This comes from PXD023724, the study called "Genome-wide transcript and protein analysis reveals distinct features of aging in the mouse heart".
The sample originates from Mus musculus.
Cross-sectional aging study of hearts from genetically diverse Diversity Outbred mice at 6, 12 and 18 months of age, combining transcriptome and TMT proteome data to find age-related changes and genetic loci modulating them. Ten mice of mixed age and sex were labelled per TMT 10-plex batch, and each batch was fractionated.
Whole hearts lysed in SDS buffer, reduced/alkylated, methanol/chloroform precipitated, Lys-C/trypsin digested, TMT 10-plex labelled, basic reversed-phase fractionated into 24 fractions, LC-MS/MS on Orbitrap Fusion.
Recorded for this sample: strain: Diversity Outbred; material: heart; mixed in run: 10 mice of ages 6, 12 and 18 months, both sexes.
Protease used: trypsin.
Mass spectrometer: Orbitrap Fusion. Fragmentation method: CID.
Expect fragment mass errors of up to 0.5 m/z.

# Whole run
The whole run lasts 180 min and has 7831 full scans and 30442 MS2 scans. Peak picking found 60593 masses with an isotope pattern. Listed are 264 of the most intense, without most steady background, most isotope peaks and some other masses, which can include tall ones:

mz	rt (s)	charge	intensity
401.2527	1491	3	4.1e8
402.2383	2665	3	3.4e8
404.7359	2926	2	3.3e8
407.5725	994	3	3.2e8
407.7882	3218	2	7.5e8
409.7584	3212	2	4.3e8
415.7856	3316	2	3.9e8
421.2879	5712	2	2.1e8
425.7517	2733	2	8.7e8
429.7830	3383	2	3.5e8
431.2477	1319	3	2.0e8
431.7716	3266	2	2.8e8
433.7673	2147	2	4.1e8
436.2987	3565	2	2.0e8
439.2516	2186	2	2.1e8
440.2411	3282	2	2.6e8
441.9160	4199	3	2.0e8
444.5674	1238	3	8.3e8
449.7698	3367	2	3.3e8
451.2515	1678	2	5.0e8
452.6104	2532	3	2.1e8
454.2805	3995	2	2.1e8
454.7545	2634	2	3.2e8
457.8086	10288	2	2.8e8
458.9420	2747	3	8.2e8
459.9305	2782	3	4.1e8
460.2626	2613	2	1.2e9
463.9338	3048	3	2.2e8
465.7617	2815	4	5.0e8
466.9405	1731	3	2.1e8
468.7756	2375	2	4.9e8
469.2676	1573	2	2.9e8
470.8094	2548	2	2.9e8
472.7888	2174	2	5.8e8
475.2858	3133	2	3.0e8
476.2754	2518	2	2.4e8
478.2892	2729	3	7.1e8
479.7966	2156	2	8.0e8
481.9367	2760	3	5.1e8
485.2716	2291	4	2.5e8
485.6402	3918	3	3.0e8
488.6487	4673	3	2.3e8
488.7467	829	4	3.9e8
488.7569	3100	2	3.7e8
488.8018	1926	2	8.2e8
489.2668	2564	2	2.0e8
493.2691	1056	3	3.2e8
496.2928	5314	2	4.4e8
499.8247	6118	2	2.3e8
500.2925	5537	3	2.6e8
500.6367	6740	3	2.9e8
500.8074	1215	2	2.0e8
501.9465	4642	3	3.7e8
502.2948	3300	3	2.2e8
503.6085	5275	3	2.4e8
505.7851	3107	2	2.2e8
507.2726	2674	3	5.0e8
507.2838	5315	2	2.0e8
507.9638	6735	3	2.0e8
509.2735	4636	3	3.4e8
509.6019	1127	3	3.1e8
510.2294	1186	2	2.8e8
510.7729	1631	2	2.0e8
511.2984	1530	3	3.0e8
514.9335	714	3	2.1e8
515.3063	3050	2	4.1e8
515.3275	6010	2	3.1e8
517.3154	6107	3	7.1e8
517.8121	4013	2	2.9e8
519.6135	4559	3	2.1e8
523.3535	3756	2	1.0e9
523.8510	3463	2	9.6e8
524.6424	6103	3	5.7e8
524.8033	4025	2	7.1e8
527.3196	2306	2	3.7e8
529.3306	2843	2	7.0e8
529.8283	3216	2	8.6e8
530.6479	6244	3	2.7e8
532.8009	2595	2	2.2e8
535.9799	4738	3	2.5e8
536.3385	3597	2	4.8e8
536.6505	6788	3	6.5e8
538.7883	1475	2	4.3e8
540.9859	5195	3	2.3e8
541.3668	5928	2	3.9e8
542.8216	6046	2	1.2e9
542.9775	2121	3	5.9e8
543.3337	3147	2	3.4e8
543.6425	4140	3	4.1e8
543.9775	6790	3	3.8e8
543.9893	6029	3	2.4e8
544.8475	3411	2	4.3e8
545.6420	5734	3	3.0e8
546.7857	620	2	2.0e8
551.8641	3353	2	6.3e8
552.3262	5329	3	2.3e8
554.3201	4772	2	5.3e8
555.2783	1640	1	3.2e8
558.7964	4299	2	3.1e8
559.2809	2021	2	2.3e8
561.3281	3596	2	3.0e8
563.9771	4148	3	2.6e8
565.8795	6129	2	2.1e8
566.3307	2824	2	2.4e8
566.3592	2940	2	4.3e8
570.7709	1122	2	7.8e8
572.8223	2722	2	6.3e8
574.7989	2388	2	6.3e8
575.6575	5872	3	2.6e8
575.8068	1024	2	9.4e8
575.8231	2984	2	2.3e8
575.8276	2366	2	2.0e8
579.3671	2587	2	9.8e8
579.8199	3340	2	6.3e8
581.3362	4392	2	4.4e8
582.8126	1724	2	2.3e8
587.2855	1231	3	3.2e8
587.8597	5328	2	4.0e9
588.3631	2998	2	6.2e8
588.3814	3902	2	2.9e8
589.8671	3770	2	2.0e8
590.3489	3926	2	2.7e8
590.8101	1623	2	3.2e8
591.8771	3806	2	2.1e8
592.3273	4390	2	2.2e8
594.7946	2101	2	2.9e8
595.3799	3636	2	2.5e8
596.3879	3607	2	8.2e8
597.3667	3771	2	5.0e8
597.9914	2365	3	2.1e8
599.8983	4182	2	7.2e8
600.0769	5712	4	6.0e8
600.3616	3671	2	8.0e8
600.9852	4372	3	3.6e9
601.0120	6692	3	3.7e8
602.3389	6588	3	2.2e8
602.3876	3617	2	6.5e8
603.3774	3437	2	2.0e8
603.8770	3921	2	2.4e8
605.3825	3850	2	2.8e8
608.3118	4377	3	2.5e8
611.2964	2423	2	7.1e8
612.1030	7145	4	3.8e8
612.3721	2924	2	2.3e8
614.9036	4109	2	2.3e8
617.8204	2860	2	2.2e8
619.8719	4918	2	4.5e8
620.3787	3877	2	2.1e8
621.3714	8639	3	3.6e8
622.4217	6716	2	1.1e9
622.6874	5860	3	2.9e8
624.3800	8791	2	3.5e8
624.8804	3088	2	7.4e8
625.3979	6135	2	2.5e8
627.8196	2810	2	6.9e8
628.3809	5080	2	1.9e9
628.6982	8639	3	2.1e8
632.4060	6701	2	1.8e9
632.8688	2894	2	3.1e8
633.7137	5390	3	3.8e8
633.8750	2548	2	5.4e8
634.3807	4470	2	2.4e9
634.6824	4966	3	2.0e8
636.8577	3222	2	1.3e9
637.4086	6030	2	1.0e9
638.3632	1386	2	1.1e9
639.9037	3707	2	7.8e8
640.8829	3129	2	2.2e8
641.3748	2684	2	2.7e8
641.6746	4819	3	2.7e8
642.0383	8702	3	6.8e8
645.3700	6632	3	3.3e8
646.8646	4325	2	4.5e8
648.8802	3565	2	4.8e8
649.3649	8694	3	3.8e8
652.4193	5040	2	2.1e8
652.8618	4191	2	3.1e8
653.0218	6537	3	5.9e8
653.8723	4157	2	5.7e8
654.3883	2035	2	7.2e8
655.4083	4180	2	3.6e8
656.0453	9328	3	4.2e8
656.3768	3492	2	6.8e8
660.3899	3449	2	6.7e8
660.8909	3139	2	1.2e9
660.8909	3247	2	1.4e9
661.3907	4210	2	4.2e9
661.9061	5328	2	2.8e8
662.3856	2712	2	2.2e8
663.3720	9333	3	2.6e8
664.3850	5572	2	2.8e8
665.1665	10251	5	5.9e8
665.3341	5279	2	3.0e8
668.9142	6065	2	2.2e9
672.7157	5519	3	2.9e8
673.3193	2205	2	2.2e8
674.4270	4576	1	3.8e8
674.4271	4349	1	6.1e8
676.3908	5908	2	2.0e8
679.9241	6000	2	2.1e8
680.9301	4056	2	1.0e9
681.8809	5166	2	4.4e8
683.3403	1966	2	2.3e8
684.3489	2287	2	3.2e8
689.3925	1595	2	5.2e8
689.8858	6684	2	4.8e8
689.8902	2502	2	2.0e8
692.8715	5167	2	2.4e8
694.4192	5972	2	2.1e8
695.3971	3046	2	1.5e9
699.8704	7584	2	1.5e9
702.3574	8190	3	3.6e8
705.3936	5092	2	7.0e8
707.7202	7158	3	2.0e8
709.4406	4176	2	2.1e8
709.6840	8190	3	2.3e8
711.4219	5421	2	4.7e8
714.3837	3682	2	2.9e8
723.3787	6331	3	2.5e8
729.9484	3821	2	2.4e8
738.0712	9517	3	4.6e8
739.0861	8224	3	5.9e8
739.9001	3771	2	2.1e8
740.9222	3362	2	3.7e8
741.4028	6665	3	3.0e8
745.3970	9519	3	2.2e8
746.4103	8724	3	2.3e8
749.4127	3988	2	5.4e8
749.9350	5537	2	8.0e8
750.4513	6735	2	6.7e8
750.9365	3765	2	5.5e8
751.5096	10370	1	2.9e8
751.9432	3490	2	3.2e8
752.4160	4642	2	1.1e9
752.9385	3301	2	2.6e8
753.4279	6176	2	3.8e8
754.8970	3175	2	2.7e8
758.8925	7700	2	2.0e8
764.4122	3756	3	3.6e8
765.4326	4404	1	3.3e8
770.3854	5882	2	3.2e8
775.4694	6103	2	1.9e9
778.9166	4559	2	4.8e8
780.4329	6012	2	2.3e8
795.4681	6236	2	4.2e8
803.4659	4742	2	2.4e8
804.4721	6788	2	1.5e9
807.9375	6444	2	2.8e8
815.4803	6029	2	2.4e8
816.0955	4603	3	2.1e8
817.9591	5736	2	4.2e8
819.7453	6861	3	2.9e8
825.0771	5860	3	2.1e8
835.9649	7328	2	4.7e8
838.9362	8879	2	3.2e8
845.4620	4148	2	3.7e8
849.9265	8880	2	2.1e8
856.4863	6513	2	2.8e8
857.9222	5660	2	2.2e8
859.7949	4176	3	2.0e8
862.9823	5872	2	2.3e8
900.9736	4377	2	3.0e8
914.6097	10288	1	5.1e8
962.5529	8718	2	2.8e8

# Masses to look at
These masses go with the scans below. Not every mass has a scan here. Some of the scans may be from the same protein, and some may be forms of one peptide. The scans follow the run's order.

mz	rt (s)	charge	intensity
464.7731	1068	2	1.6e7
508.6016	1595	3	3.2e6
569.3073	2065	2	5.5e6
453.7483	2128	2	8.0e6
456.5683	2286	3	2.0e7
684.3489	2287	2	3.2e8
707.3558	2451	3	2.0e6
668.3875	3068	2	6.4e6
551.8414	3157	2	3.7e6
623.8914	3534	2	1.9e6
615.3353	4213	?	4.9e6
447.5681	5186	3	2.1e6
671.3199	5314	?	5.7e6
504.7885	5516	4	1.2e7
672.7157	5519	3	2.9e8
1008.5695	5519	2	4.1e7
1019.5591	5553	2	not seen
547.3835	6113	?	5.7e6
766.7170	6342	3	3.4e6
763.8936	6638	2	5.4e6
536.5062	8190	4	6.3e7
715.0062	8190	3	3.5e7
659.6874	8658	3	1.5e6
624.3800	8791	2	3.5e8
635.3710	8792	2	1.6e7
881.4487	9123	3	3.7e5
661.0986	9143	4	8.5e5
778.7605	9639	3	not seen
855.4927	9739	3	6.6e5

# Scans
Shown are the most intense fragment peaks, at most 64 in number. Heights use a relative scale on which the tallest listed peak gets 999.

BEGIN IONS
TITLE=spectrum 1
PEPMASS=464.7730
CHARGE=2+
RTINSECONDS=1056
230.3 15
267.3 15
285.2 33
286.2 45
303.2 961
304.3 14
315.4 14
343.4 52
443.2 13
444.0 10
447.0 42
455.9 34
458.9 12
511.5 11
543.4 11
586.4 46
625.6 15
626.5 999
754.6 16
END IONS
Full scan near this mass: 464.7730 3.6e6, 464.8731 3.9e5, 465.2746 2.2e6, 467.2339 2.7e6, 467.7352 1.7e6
Fragment ions: 285.2 = y_3-H2O, 286.2 = y_3-NH3, 303.2 = y_3, 315.4 = a_1, 343.4 = b_1, 455.9 = prec-H2O++, 586.4 = y_6, 626.5 = b_4
Leading candidate: (+229.16)-LGEPGAR [45%]; alternatively (+229.16)-APLDAGR [15%]
The evidence is split between these peptides.
Protein: ETS repressor factor like (Erfl, A0A140LIR9), if the peptide is right

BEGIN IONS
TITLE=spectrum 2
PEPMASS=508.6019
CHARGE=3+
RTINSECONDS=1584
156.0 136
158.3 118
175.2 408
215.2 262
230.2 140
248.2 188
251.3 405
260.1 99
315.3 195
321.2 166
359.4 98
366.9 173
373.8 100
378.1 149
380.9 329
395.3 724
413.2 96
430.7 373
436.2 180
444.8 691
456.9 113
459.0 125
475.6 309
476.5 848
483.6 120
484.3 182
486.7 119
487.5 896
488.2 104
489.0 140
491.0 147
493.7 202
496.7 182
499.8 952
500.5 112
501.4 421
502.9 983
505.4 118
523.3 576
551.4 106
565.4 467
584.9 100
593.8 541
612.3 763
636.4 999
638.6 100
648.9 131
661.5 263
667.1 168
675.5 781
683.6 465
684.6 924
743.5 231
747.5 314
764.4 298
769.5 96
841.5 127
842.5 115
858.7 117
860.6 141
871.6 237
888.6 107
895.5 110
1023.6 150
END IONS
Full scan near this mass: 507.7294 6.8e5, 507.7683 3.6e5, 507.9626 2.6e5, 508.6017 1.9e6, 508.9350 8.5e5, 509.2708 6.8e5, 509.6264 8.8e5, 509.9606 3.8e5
Fragment ions: 175.2 = y_1, 251.3 = b_2++, 315.3 = b_4++, 321.2 = y_2-NH3, 380.9 = b_5++, 395.3 = y_3, 444.8 = b_6++, 484.3 = b_2-NH3, 501.4 = b_2 or b_7++, 502.9 = prec-H2O+++, 523.3 = y_4, 565.4 = b_8++, 584.9 = b_9-H2O++, 593.8 = b_9++, 636.4 = y_5, 675.5 = b_10++, 764.4 = y_6, 888.6 = b_6, 895.5 = y_7, 1023.6 = y_9
Leading candidate: (+229.16)-RDAGMQLQGYR [99%]
Protein: Aspartate aminotransferase, mitochondrial (Got2, P05202)

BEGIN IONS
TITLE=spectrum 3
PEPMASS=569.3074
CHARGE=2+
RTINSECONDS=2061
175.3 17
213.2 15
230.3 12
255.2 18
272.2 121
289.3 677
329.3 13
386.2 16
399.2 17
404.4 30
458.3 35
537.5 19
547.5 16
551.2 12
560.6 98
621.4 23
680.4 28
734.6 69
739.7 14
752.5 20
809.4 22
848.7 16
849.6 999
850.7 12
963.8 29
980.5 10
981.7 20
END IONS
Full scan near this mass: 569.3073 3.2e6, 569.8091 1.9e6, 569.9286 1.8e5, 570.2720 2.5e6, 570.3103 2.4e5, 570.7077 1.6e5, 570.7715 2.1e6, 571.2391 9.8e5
Fragment ions: 272.2 = y_2-NH3, 289.3 = y_2, 329.3 = b_1, 404.4 = y_3, 458.3 = b_2, 560.6 = prec-H2O++, 621.4 = b_3, 680.4 = y_5, 734.6 = b_4, 809.4 = y_6, 849.6 = b_5, 850.7 = b_5 iso1, 963.8 = b_6
Leading candidate: (+229.16)-VEYLN(+0.98)NR [99%]
Protein: Plasminogen (Plg, P20918)

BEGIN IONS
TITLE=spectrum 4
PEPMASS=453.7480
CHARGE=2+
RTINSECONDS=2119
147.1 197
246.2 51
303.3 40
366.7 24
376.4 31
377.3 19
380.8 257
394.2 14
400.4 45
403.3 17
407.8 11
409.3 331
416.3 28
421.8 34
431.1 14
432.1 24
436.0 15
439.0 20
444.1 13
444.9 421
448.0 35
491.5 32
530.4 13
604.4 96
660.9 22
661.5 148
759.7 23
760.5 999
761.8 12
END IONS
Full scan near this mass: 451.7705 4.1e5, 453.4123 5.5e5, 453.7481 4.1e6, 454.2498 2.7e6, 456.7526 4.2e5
Fragment ions: 147.1 = y_2, 246.2 = y_3, 303.3 = y_4, 416.3 = y_5, 444.9 = prec-H2O++, 491.5 = b_2, 604.4 = b_3, 661.5 = b_4, 760.5 = b_5
Leading candidate: (+229.16)-M(+15.99)NLGVGA [99%]
Protein: Aspartate aminotransferase, mitochondrial (Got2, P05202)

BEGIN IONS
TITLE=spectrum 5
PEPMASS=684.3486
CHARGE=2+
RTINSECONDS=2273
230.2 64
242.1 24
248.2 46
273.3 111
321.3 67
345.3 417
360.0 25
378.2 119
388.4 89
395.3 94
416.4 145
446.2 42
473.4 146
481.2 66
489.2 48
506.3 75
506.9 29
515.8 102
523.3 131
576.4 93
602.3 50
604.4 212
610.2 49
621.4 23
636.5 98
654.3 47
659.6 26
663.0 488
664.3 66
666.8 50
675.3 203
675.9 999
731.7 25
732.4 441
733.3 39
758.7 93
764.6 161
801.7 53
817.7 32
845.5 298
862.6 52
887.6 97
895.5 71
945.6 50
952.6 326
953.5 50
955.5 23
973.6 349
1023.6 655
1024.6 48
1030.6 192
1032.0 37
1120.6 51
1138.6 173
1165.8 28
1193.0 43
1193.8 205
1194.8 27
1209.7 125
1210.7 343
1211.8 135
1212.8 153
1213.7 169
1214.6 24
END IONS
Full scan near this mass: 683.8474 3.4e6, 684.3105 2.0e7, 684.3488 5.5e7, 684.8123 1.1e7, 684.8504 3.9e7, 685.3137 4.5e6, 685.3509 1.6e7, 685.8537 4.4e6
Compared with scan 2, the neutral mass is about 156.10 Da lighter. Recurring here: that scan's y_3, y_4, y_5, y_6, y_7 and y_9. Shifted by that mass: that scan's b_6 to 732.4 (b_5 here).
Fragment ions: 321.3 = y_2-NH3, 345.3 = b_1, 388.4 = a_2, 395.3 = y_3, 416.4 = b_2, 473.4 = b_3, 506.3 = y_4-NH3, 523.3 = y_4, 576.4 = a_4, 604.4 = b_4, 636.5 = y_5, 675.3 = prec-H2O++, 732.4 = b_5, 733.3 = b_5 iso1, 764.6 = y_6, 845.5 = b_6, 895.5 = y_7, 945.6 = a_7, 952.6 = y_8, 953.5 = y_8 iso1, 955.5 = b_7-H2O, 973.6 = b_7, 1023.6 = y_9, 1024.6 = y_9 iso1, 1030.6 = b_8, 1193.8 = b_9, 1194.8 = b_9 iso1
Leading candidate: (+229.16)-DAGMQLQGYR [99%]
Protein: Aspartate aminotransferase, mitochondrial (Got2, P05202)

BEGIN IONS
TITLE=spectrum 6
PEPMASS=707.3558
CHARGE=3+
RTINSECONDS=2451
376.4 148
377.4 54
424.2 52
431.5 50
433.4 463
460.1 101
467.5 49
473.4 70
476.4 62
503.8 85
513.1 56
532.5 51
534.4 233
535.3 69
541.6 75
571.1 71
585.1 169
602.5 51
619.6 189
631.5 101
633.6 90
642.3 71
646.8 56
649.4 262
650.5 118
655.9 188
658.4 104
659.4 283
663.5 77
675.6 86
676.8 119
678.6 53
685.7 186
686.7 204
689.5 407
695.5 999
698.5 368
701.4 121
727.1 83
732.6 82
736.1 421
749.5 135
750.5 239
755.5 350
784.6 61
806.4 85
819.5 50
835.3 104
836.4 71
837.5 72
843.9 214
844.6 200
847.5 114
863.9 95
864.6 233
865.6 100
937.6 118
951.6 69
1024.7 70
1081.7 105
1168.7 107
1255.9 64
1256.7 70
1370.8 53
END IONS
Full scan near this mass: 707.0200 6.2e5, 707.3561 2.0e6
Fragment ions: 467.5 = y_9-H2O++, 476.4 = y_9++, 678.6 = y_18+++, 685.7 = b_12++, 732.6 = b_6-H2O, 750.5 = b_6, 806.4 = y_15++, 847.5 = b_7-NH3 or y_8-NH3, 864.6 = y_8 or b_7, 951.6 = y_9, 1370.8 = y_13
Leading candidate: SHQRLQNAFSSLSSVSSER [50%]
Protein: Dystonin (Dst, Q91ZU6), if the peptide is right

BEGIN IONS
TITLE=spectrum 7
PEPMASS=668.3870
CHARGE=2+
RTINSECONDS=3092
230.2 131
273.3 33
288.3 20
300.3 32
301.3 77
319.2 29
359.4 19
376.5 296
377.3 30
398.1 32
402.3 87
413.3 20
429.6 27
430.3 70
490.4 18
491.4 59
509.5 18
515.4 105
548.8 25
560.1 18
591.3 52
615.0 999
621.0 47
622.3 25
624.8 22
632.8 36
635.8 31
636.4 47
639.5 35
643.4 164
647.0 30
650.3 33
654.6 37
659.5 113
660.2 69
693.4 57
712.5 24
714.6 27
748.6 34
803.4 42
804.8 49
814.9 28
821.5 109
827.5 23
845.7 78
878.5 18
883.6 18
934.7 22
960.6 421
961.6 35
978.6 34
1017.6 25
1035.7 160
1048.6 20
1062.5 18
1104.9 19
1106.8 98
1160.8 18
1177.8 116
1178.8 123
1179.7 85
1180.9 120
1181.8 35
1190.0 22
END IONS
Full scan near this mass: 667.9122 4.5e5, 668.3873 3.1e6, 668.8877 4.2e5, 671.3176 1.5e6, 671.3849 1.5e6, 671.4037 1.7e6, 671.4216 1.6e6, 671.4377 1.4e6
Fragment ions: 273.3 = a_1, 301.3 = b_1, 376.5 = y_1, 377.3 = y_1 iso1, 402.3 = b_2, 491.4 = y_2, 515.4 = b_3, 622.3 = y_3, 643.4 = b_4, 659.5 = prec-H2O++, 693.4 = y_4, 714.6 = b_5, 821.5 = y_5, 845.7 = b_6, 934.7 = y_6, 960.6 = b_7, 961.6 = b_7 iso1, 1017.6 = y_7-H2O, 1035.7 = y_7
Leading candidate: (+229.16)-ATLQAMDK(+229.16) [99%]
Protein: Kynurenine--oxoglutarate transaminase 1 (Kyat1, Q8BTY1)

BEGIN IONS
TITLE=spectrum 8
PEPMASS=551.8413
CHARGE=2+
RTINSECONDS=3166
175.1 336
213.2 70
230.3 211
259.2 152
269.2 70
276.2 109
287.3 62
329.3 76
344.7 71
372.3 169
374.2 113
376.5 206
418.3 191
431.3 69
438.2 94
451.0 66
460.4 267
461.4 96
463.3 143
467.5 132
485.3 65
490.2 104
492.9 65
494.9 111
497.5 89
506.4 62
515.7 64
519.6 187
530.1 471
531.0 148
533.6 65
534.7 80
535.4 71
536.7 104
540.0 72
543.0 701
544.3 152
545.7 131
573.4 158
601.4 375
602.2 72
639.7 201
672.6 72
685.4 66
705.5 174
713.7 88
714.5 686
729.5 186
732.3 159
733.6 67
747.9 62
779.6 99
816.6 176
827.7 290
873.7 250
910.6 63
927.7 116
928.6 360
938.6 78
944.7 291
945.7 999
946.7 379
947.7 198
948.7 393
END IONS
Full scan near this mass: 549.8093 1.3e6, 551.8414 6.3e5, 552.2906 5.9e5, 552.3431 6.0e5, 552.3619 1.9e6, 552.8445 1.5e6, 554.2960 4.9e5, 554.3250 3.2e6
Fragment ions: 175.1 = y_1, 259.2 = a_1 or y_2-NH3, 276.2 = y_2, 287.3 = b_1, 372.3 = y_3-NH3, 374.2 = b_2, 431.3 = b_3, 485.3 = y_4-NH3, 543.0 = prec-H2O++, 573.4 = a_5, 601.4 = b_5, 602.2 = b_5 iso1, 672.6 = y_6, 714.5 = b_6, 729.5 = y_7, 816.6 = y_8, 827.7 = b_7, 910.6 = b_8-H2O, 928.6 = b_8
Leading candidate: (+229.16)-GSGGLLLTR [99%]
Protein: D-aspartate oxidase (Ddo, Q922Z0)

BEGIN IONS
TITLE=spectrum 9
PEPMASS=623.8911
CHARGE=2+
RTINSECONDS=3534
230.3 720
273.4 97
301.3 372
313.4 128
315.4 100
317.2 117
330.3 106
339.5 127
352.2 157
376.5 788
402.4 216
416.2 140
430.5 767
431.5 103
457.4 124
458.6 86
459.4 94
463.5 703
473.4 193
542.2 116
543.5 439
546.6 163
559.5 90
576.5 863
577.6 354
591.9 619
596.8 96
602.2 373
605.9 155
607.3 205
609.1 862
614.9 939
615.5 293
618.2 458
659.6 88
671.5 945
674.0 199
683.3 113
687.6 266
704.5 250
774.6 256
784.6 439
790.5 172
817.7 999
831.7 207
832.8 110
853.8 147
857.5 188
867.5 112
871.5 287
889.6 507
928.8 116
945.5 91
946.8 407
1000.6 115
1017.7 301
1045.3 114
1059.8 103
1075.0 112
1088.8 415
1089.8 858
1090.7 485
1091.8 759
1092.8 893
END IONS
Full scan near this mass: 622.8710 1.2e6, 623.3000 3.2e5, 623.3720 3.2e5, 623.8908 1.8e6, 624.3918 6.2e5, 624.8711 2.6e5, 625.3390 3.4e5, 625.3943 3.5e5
Fragment ions: 273.4 = a_1, 301.3 = b_1, 376.5 = y_1, 402.4 = a_2, 430.5 = b_2, 431.5 = b_2 iso1, 463.5 = y_2, 543.5 = b_3, 559.5 = y_3-NH3, 576.5 = y_3, 577.6 = y_3 iso1, 614.9 = prec-H2O++, 671.5 = b_4, 687.6 = y_4-NH3, 704.5 = y_4, 784.6 = b_5, 817.7 = y_5, 871.5 = b_6, 946.8 = y_6
Leading candidate: (+229.16)-AEIQLSK(+229.16) [99%]
Protein: Leukemia inhibitory factor receptor (Lifr, P42703)

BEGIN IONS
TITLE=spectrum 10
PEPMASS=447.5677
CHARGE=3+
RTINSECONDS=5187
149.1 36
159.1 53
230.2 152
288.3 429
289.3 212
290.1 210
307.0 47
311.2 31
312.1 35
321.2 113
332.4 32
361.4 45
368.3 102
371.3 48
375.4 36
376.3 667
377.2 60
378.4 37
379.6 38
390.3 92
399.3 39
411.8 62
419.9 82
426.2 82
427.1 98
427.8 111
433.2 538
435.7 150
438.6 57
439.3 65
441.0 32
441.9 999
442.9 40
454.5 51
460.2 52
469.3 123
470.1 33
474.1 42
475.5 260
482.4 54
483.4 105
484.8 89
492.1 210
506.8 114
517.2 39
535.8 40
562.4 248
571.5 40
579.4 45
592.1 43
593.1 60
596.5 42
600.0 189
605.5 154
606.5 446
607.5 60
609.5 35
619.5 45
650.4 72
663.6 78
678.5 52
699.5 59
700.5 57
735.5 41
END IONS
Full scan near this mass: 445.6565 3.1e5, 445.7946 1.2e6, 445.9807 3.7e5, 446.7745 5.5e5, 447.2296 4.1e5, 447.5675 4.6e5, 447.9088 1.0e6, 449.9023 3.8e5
Fragment ions: 368.3 = y_4++ or b_4++, 376.3 = y_1, 377.2 = y_1 iso1, 475.5 = y_2, 483.4 = b_6++, 606.5 = y_3, 607.5 = y_3 iso1
Leading candidate: (+229.16)-DNM(+15.99)EMVK(+229.16) [50%]; alternatively (+229.16)-DDFDWGK(+229.16) [10%]
The evidence is split between these peptides.
Protein: 85/88 kDa calcium-independent phospholipase A2 (Pla2g6, P97819), if the peptide is right

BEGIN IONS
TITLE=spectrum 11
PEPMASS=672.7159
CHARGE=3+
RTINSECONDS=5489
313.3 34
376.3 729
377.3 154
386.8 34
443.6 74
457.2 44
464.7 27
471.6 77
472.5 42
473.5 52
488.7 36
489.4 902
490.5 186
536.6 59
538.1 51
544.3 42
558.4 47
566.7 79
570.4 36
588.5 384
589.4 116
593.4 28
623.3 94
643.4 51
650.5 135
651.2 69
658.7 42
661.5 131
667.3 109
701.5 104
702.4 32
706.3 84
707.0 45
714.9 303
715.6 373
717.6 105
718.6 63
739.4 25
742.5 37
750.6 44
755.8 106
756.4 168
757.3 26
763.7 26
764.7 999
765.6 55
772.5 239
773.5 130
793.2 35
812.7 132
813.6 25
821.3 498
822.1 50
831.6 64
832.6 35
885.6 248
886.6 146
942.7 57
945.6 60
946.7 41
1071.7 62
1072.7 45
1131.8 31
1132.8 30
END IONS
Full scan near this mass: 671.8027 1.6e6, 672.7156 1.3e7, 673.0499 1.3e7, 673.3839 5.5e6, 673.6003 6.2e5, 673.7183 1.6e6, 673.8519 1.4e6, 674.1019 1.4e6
Fragment ions: 376.3 = y_1, 377.3 = y_1 iso1, 489.4 = y_2, 490.5 = y_2 iso1, 538.1 = y_7++, 588.5 = y_3, 589.4 = y_3 iso1, 593.4 = b_10++, 623.3 = y_9++, 650.5 = b_11++, 701.5 = b_5, 702.4 = b_5 iso1, 714.9 = b_12++ or y_11++, 717.6 = y_4, 718.6 = y_4 iso1, 764.7 = b_13++, 772.5 = b_6, 773.5 = b_6 iso1, 821.3 = b_14++, 831.6 = y_5, 832.6 = y_5 iso1, 885.6 = b_7, 886.6 = b_7 iso1, 942.7 = b_8, 945.6 = y_6, 946.7 = y_6 iso1, 1071.7 = b_9, 1072.7 = b_9 iso1, 1131.8 = y_8
Leading candidate: (+229.16)-ASAELALGENNEVLK(+229.16) [99%]
Protein: Aspartate aminotransferase, mitochondrial (Got2, P05202)

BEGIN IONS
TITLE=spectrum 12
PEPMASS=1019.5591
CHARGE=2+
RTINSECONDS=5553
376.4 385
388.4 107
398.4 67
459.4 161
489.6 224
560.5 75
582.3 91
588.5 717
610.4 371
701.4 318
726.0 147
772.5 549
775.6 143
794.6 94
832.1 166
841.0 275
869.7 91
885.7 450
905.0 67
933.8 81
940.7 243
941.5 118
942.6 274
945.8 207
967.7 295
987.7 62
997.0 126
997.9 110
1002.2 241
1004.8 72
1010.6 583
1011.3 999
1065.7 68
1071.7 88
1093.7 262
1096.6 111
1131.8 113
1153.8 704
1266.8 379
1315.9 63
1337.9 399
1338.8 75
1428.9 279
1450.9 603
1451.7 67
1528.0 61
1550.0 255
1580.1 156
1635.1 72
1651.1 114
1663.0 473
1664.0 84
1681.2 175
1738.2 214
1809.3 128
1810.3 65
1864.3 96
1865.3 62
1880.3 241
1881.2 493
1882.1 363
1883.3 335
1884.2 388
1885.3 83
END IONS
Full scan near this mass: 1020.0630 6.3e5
Fragment ions: none made
Leading candidate: unassigned

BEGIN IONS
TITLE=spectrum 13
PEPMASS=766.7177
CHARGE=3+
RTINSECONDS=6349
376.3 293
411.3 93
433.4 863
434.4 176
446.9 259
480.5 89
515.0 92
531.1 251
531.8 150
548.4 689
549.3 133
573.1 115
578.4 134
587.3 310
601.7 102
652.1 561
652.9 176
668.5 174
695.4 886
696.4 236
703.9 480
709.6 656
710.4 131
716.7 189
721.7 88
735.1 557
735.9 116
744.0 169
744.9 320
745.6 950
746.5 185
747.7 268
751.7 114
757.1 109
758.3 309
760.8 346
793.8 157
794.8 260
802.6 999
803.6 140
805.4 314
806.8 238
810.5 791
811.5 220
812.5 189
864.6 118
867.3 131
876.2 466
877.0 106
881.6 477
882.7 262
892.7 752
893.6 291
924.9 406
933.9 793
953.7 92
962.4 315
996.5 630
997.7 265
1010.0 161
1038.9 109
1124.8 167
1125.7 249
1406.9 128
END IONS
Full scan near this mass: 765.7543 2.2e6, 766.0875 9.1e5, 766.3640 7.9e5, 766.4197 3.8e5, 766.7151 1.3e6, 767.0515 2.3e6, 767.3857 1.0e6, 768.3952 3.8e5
Fragment ions: 376.3 = y_1, 433.4 = y_2, 434.4 = y_2 iso1, 446.9 = b_6++, 531.1 = b_8++, 548.4 = y_3, 549.3 = y_3 iso1, 578.4 = b_9-H2O++, 587.3 = b_9++, 652.1 = b_10++, 668.5 = b_4, 695.4 = y_4, 696.4 = y_4 iso1, 703.9 = y_11++, 709.6 = b_11++, 744.9 = b_12++, 747.7 = y_12++, 760.8 = prec-H2O+++, 802.6 = b_13++, 805.4 = b_5, 810.5 = y_5, 811.5 = y_5 iso1, 864.6 = y_6-NH3 or a_6, 876.2 = b_14++, 881.6 = y_6, 882.7 = y_6 iso1, 933.9 = b_15++, 962.4 = b_16++, 996.5 = y_7, 997.7 = y_7 iso1, 1125.7 = y_8
Leading candidate: (+229.16)-FGSFHSPALEDADFDGK(+229.16) [99%]
Protein: EH domain-containing protein 2 (Ehd2, Q8BH64)

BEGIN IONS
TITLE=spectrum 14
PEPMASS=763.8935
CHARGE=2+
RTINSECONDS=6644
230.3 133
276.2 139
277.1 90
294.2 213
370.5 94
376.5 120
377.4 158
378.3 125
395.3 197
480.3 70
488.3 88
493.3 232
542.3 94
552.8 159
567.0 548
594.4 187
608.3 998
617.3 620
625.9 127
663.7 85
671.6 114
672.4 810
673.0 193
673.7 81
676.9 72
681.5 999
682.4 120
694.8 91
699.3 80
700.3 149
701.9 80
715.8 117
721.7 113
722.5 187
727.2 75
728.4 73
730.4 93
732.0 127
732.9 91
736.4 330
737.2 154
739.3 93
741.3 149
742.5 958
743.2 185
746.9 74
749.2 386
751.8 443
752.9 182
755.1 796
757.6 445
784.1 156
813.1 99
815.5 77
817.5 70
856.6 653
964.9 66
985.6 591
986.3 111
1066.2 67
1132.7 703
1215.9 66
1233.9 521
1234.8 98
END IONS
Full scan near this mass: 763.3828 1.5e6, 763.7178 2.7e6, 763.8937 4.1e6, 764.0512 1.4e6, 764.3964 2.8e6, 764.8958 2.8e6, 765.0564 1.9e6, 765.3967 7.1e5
Fragment ions: 276.2 = y_2-H2O, 294.2 = y_2, 395.3 = y_3, 480.3 = b_2, 542.3 = y_4, 567.0 = b_7++, 594.4 = b_3, 681.5 = b_9++, 755.1 = prec-H2O++, 757.6 = b_4, 856.6 = b_5, 985.6 = b_6, 1132.7 = b_7, 1215.9 = b_8-H2O, 1233.9 = b_8, 1234.8 = b_8 iso1
Leading candidate: (+229.16)-HLNYVEFTQF [99%]
Protein: Electrogenic aspartate/glutamate antiporter SLC25A12, mitochondrial (Slc25a12, Q8BH59)

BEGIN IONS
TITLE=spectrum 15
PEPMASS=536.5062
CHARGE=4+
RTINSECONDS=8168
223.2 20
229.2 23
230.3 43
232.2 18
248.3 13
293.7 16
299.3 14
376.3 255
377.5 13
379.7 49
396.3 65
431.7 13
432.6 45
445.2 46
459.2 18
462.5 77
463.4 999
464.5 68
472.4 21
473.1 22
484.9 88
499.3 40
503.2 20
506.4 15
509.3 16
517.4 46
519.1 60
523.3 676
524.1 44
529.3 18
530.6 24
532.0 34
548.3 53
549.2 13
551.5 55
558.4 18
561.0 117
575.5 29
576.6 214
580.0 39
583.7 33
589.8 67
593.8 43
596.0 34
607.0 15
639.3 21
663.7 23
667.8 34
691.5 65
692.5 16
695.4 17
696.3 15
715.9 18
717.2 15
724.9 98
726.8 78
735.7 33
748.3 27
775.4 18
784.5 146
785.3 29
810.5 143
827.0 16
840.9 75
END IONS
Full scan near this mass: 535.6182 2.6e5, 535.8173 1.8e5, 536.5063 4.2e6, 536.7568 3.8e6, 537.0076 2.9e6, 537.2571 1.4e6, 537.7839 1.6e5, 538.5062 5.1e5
Fragment ions: 376.3 = y_1, 463.4 = y_2, 464.5 = y_2 iso1, 548.3 = b_3, 549.2 = b_3 iso1, 576.6 = y_3, 593.8 = y_9++, 691.5 = y_4, 692.5 = y_4 iso1, 724.9 = y_11++, 784.5 = b_12++, 810.5 = b_5
Leading candidate: (+229.16)-TC(+57.02)GFDFSGALEDISK(+229.16) + a calcium ion in place of two protons (+37.947 Da) (site open) [90%]
Protein: Aspartate aminotransferase, mitochondrial (Got2, P05202)

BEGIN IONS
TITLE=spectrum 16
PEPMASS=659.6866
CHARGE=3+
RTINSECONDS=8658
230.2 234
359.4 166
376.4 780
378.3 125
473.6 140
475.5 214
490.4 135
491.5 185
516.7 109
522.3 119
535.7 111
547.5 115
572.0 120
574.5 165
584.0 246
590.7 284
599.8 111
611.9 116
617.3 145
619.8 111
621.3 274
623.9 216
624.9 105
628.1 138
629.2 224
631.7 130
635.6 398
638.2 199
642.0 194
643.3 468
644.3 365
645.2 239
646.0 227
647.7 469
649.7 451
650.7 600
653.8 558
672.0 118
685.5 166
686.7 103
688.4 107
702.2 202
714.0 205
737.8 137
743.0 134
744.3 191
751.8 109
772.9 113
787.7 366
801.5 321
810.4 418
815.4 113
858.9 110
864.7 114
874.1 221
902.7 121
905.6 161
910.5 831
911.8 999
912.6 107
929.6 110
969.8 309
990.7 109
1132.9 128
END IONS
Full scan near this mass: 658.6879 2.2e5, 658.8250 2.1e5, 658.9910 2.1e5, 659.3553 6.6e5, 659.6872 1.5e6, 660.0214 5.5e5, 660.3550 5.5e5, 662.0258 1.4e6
Fragment ions: 376.4 = y_1, 522.3 = b_2, 617.3 = b_3-H2O, 635.6 = b_3, 647.7 = b_10++, 653.8 = prec-H2O+++, 672.0 = y_10++, 801.5 = b_12++, 810.4 = y_12++
Leading candidate: (+229.16)-EYLPIGGLAEFC(+57.02)K(+229.16) + a sodium ion in place of a proton (+21.982 Da) (site open) [90%]
Protein: Aspartate aminotransferase, mitochondrial (Got2, P05202)

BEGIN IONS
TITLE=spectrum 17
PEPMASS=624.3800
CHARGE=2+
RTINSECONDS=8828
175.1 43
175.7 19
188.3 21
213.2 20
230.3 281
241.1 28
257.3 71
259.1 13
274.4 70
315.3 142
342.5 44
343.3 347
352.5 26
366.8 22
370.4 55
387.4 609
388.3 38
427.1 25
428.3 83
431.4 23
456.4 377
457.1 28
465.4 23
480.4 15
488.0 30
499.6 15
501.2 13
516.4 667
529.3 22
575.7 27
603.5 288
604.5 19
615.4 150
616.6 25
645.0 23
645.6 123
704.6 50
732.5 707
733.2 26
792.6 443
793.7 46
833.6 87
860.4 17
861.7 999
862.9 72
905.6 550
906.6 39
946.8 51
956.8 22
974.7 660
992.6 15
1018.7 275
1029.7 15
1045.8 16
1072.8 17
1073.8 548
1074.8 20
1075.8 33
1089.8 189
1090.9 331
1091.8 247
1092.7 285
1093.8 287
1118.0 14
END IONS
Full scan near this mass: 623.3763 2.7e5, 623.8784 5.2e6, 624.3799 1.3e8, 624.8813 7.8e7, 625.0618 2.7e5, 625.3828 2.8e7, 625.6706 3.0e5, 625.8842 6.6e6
Fragment ions: 257.3 = y_2-NH3, 274.4 = y_2, 315.3 = a_1, 343.3 = b_1, 370.4 = y_3-NH3, 387.4 = y_3, 388.3 = y_3 iso1, 428.3 = a_2, 456.4 = b_2, 516.4 = y_4, 603.5 = b_3, 604.5 = b_3 iso1, 615.4 = prec-H2O++, 645.6 = y_5, 704.6 = a_4, 732.5 = b_4, 792.6 = y_6, 793.7 = y_6 iso1, 833.6 = a_5, 861.7 = b_5, 862.9 = b_5 iso1, 905.6 = y_7, 906.6 = y_7 iso1, 974.7 = b_6, 1073.8 = b_7, 1074.8 = b_7 iso1
Leading candidate: (+229.16)-LLFEELVR [99%]
Protein: a variant or close relative of Pyruvate kinase PKM (Pkm, P52480)

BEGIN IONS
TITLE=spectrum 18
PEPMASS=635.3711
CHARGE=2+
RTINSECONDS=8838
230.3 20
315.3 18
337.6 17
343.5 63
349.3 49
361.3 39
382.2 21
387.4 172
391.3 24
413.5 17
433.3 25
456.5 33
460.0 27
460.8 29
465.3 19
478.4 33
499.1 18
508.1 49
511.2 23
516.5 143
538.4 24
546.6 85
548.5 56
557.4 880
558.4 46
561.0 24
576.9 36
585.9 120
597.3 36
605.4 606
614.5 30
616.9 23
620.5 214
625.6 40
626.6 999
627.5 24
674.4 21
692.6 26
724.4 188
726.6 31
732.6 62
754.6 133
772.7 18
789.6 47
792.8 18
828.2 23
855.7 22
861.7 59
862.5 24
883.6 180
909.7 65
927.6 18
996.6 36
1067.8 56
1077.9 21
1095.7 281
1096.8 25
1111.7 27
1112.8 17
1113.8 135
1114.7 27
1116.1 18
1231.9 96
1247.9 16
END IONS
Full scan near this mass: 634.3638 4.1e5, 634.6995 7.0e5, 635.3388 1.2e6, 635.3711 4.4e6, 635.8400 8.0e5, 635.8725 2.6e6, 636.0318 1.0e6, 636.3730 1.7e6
Fragment ions: none made
Leading candidate: no peptide assigned

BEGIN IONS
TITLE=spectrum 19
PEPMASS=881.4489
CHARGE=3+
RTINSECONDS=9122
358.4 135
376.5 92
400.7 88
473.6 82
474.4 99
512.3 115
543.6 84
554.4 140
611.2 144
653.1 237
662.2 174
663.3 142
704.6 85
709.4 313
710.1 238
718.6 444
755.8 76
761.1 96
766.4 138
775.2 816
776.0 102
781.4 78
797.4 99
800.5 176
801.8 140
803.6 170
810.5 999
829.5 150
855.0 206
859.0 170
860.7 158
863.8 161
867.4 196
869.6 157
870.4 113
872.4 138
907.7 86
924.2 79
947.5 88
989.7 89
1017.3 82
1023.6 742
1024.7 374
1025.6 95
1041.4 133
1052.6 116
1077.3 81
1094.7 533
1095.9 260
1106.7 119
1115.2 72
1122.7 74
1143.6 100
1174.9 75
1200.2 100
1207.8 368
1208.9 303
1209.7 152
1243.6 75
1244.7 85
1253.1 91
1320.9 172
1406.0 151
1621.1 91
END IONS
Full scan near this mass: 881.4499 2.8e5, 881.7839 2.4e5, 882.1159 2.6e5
Fragment ions: 474.4 = b_6++, 512.3 = y_5, 554.4 = b_7++, 662.2 = b_10++, 709.4 = b_11-H2O++, 718.6 = b_11++, 775.2 = b_12++, 797.4 = y_7, 800.5 = b_5, 801.8 = b_13-H2O++, 810.5 = b_13++, 859.0 = b_14++, 947.5 = b_6, 1023.6 = y_9, 1024.7 = y_9 iso1, 1094.7 = y_10, 1095.9 = y_10 iso1, 1122.7 = b_18++, 1207.8 = y_11, 1320.9 = y_12
Leading candidate: (+229.16)-FTGQHFC(+57.02)GGTLIAPEWVLTAAH [99%]
Protein: Plasminogen (Plg, P20918)

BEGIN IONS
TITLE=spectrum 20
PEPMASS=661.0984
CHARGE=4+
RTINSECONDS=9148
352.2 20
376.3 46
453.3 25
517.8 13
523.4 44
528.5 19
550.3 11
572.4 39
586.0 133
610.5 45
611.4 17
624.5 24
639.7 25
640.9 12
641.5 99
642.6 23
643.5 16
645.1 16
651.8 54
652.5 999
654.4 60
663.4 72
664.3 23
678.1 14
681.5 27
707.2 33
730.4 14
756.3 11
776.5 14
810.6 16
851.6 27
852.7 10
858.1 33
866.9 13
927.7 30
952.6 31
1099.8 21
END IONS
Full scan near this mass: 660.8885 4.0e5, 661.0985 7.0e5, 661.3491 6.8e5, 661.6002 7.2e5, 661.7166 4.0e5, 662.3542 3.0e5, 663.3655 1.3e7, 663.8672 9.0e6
Fragment ions: 376.3 = y_1, 523.4 = y_2, 610.5 = y_3, 611.4 = y_3 iso1, 624.5 = b_4, 681.5 = y_4, 810.6 = y_5, 927.7 = b_7
Leading candidate: (+229.16)-LAPITSDPTEAAAVGAVEASFK(+229.16) with a calcium ion in place of two protons (+37.947 Da) (unlocalised) [40%]
Protein: Pyruvate kinase PKM (Pkm, P52480), if the peptide is right

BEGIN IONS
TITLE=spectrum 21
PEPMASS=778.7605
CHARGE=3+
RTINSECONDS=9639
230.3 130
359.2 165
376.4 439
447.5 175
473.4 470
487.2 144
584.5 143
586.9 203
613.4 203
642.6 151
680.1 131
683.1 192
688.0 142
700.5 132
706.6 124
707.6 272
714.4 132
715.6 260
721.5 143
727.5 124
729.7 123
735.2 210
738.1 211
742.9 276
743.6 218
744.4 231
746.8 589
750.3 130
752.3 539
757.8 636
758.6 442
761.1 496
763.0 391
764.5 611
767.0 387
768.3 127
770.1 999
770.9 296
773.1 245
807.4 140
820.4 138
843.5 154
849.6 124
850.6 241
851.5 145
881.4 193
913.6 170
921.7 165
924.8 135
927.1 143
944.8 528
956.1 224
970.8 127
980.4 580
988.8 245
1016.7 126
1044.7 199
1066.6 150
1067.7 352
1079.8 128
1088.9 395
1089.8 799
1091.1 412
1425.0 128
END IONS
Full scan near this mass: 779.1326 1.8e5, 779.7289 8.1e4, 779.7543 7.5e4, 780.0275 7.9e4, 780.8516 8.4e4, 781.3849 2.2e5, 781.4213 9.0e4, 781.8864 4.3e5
Fragment ions: none made
Leading candidate: unassigned

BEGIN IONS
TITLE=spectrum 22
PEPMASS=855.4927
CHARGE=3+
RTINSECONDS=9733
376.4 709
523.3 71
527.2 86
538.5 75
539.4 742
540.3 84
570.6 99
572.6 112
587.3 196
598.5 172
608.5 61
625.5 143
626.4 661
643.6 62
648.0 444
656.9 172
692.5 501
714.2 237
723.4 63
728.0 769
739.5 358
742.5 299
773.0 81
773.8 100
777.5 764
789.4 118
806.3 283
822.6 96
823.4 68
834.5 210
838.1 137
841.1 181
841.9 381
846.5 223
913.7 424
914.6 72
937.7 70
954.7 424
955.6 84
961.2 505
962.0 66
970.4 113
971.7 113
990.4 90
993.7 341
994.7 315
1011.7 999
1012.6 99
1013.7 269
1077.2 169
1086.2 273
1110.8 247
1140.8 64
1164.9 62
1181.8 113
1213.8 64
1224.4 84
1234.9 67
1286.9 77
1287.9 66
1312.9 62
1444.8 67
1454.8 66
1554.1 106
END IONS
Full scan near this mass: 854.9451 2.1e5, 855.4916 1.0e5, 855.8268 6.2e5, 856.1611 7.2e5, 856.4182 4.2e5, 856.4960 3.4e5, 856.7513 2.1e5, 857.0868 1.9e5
Fragment ions: 376.4 = y_1, 539.4 = y_2, 540.3 = y_2 iso1, 598.5 = b_11-H2O++, 608.5 = y_3-H2O, 625.5 = b_5-H2O, 626.4 = y_3, 643.6 = b_5, 648.0 = b_12-H2O++, 656.9 = b_12++, 692.5 = b_13++, 728.0 = b_14++, 739.5 = y_4, 742.5 = b_6, 777.5 = b_15++, 806.3 = b_16++ or y_14++, 822.6 = y_5-H2O, 913.7 = b_18++, 954.7 = y_6 or b_8, 970.4 = b_19++, 1011.7 = y_7, 1012.6 = y_7 iso1, 1013.7 = b_20++, 1086.2 = b_21-H2O++, 1110.8 = y_8, 1181.8 = y_9, 1213.8 = b_11, 1234.9 = y_10-H2O, 1312.9 = b_12, 1454.8 = b_14, 1554.1 = b_15
Leading candidate: (+229.16)-GITAAVVIN(+0.98)GSVAAVGNTISYK(+229.16) [80%]
Protein: Acyl-coenzyme A thioesterase 2, mitochondrial (Acot2, Q9QYR9) (or a close relative), if the peptide is right

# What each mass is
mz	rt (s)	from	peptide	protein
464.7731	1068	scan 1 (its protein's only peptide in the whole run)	(+229.16)-LGEPGAR (only a guess)	Erfl, if the peptide is right (rests on one peptide)
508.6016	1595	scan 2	(+229.16)-RDAGMQLQGYR	Got2
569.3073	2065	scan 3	(+229.16)-VEYLN(+0.98)NR	Plg
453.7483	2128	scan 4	(+229.16)-M(+15.99)NLGVGA	Got2
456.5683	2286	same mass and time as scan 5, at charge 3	(+229.16)-DAGMQLQGYR	Got2
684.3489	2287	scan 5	(+229.16)-DAGMQLQGYR	Got2
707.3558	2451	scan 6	SHQRLQNAFSSLSSVSSER (uncertain)	Dst, if the peptide is right
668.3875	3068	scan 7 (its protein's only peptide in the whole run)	(+229.16)-ATLQAMDK(+229.16)	Kyat1 (rests on one peptide)
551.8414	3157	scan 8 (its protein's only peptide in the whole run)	(+229.16)-GSGGLLLTR	Ddo (rests on one peptide)
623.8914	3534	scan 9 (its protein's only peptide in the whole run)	(+229.16)-AEIQLSK(+229.16)	Lifr (rests on one peptide)
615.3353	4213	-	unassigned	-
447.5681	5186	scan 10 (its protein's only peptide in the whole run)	(+229.16)-DNM(+15.99)EMVK(+229.16) (uncertain)	Pla2g6, if the peptide is right (rests on one peptide)
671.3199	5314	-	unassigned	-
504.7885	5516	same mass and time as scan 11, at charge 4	(+229.16)-ASAELALGENNEVLK(+229.16)	Got2
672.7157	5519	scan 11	(+229.16)-ASAELALGENNEVLK(+229.16)	Got2
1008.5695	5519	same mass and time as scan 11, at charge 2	(+229.16)-ASAELALGENNEVLK(+229.16)	Got2
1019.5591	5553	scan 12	unassigned	-
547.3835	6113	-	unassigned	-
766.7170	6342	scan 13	(+229.16)-FGSFHSPALEDADFDGK(+229.16)	Ehd2
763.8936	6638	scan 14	(+229.16)-HLNYVEFTQF	Slc25a12
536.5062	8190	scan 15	(+229.16)-TC(+57.02)GFDFSGALEDISK(+229.16), carrying a calcium ion in place of two protons (+37.947 Da) at an undetermined site	Got2
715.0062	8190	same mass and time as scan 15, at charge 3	(+229.16)-TC(+57.02)GFDFSGALEDISK(+229.16) and a calcium ion in place of two protons (+37.947 Da), position not fixed by the fragments	Got2
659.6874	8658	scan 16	(+229.16)-EYLPIGGLAEFC(+57.02)K(+229.16) + a sodium ion in place of a proton (+21.982 Da) (site open)	Got2
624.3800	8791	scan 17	(+229.16)-LLFEELVR	a variant or close relative of Pkm
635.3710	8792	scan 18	unassigned	-
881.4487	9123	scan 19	(+229.16)-FTGQHFC(+57.02)GGTLIAPEWVLTAAH	Plg
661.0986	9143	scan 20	(+229.16)-LAPITSDPTEAAAVGAVEASFK(+229.16) with a calcium ion in place of two protons (+37.947 Da) (unlocalised) (only a guess)	Pkm, if the peptide is right
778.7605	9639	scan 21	unassigned	-
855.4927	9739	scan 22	(+229.16)-GITAAVVIN(+0.98)GSVAAVGNTISYK(+229.16) (uncertain)	Acot2 (or a close relative), if the peptide is right

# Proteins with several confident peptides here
- Scans 2, 4, 5, 11, 15 and 16: 6 peptides of Aspartate aminotransferase, mitochondrial (Got2, P05202). These scans cover residues 60-66, 95-122, 170-180 and 186-200 of its 430 residues.
- Scans 3 and 19: 2 peptides of Plasminogen (Plg, P20918). These scans cover residues 603-624 and 734-740 of its 812 residues.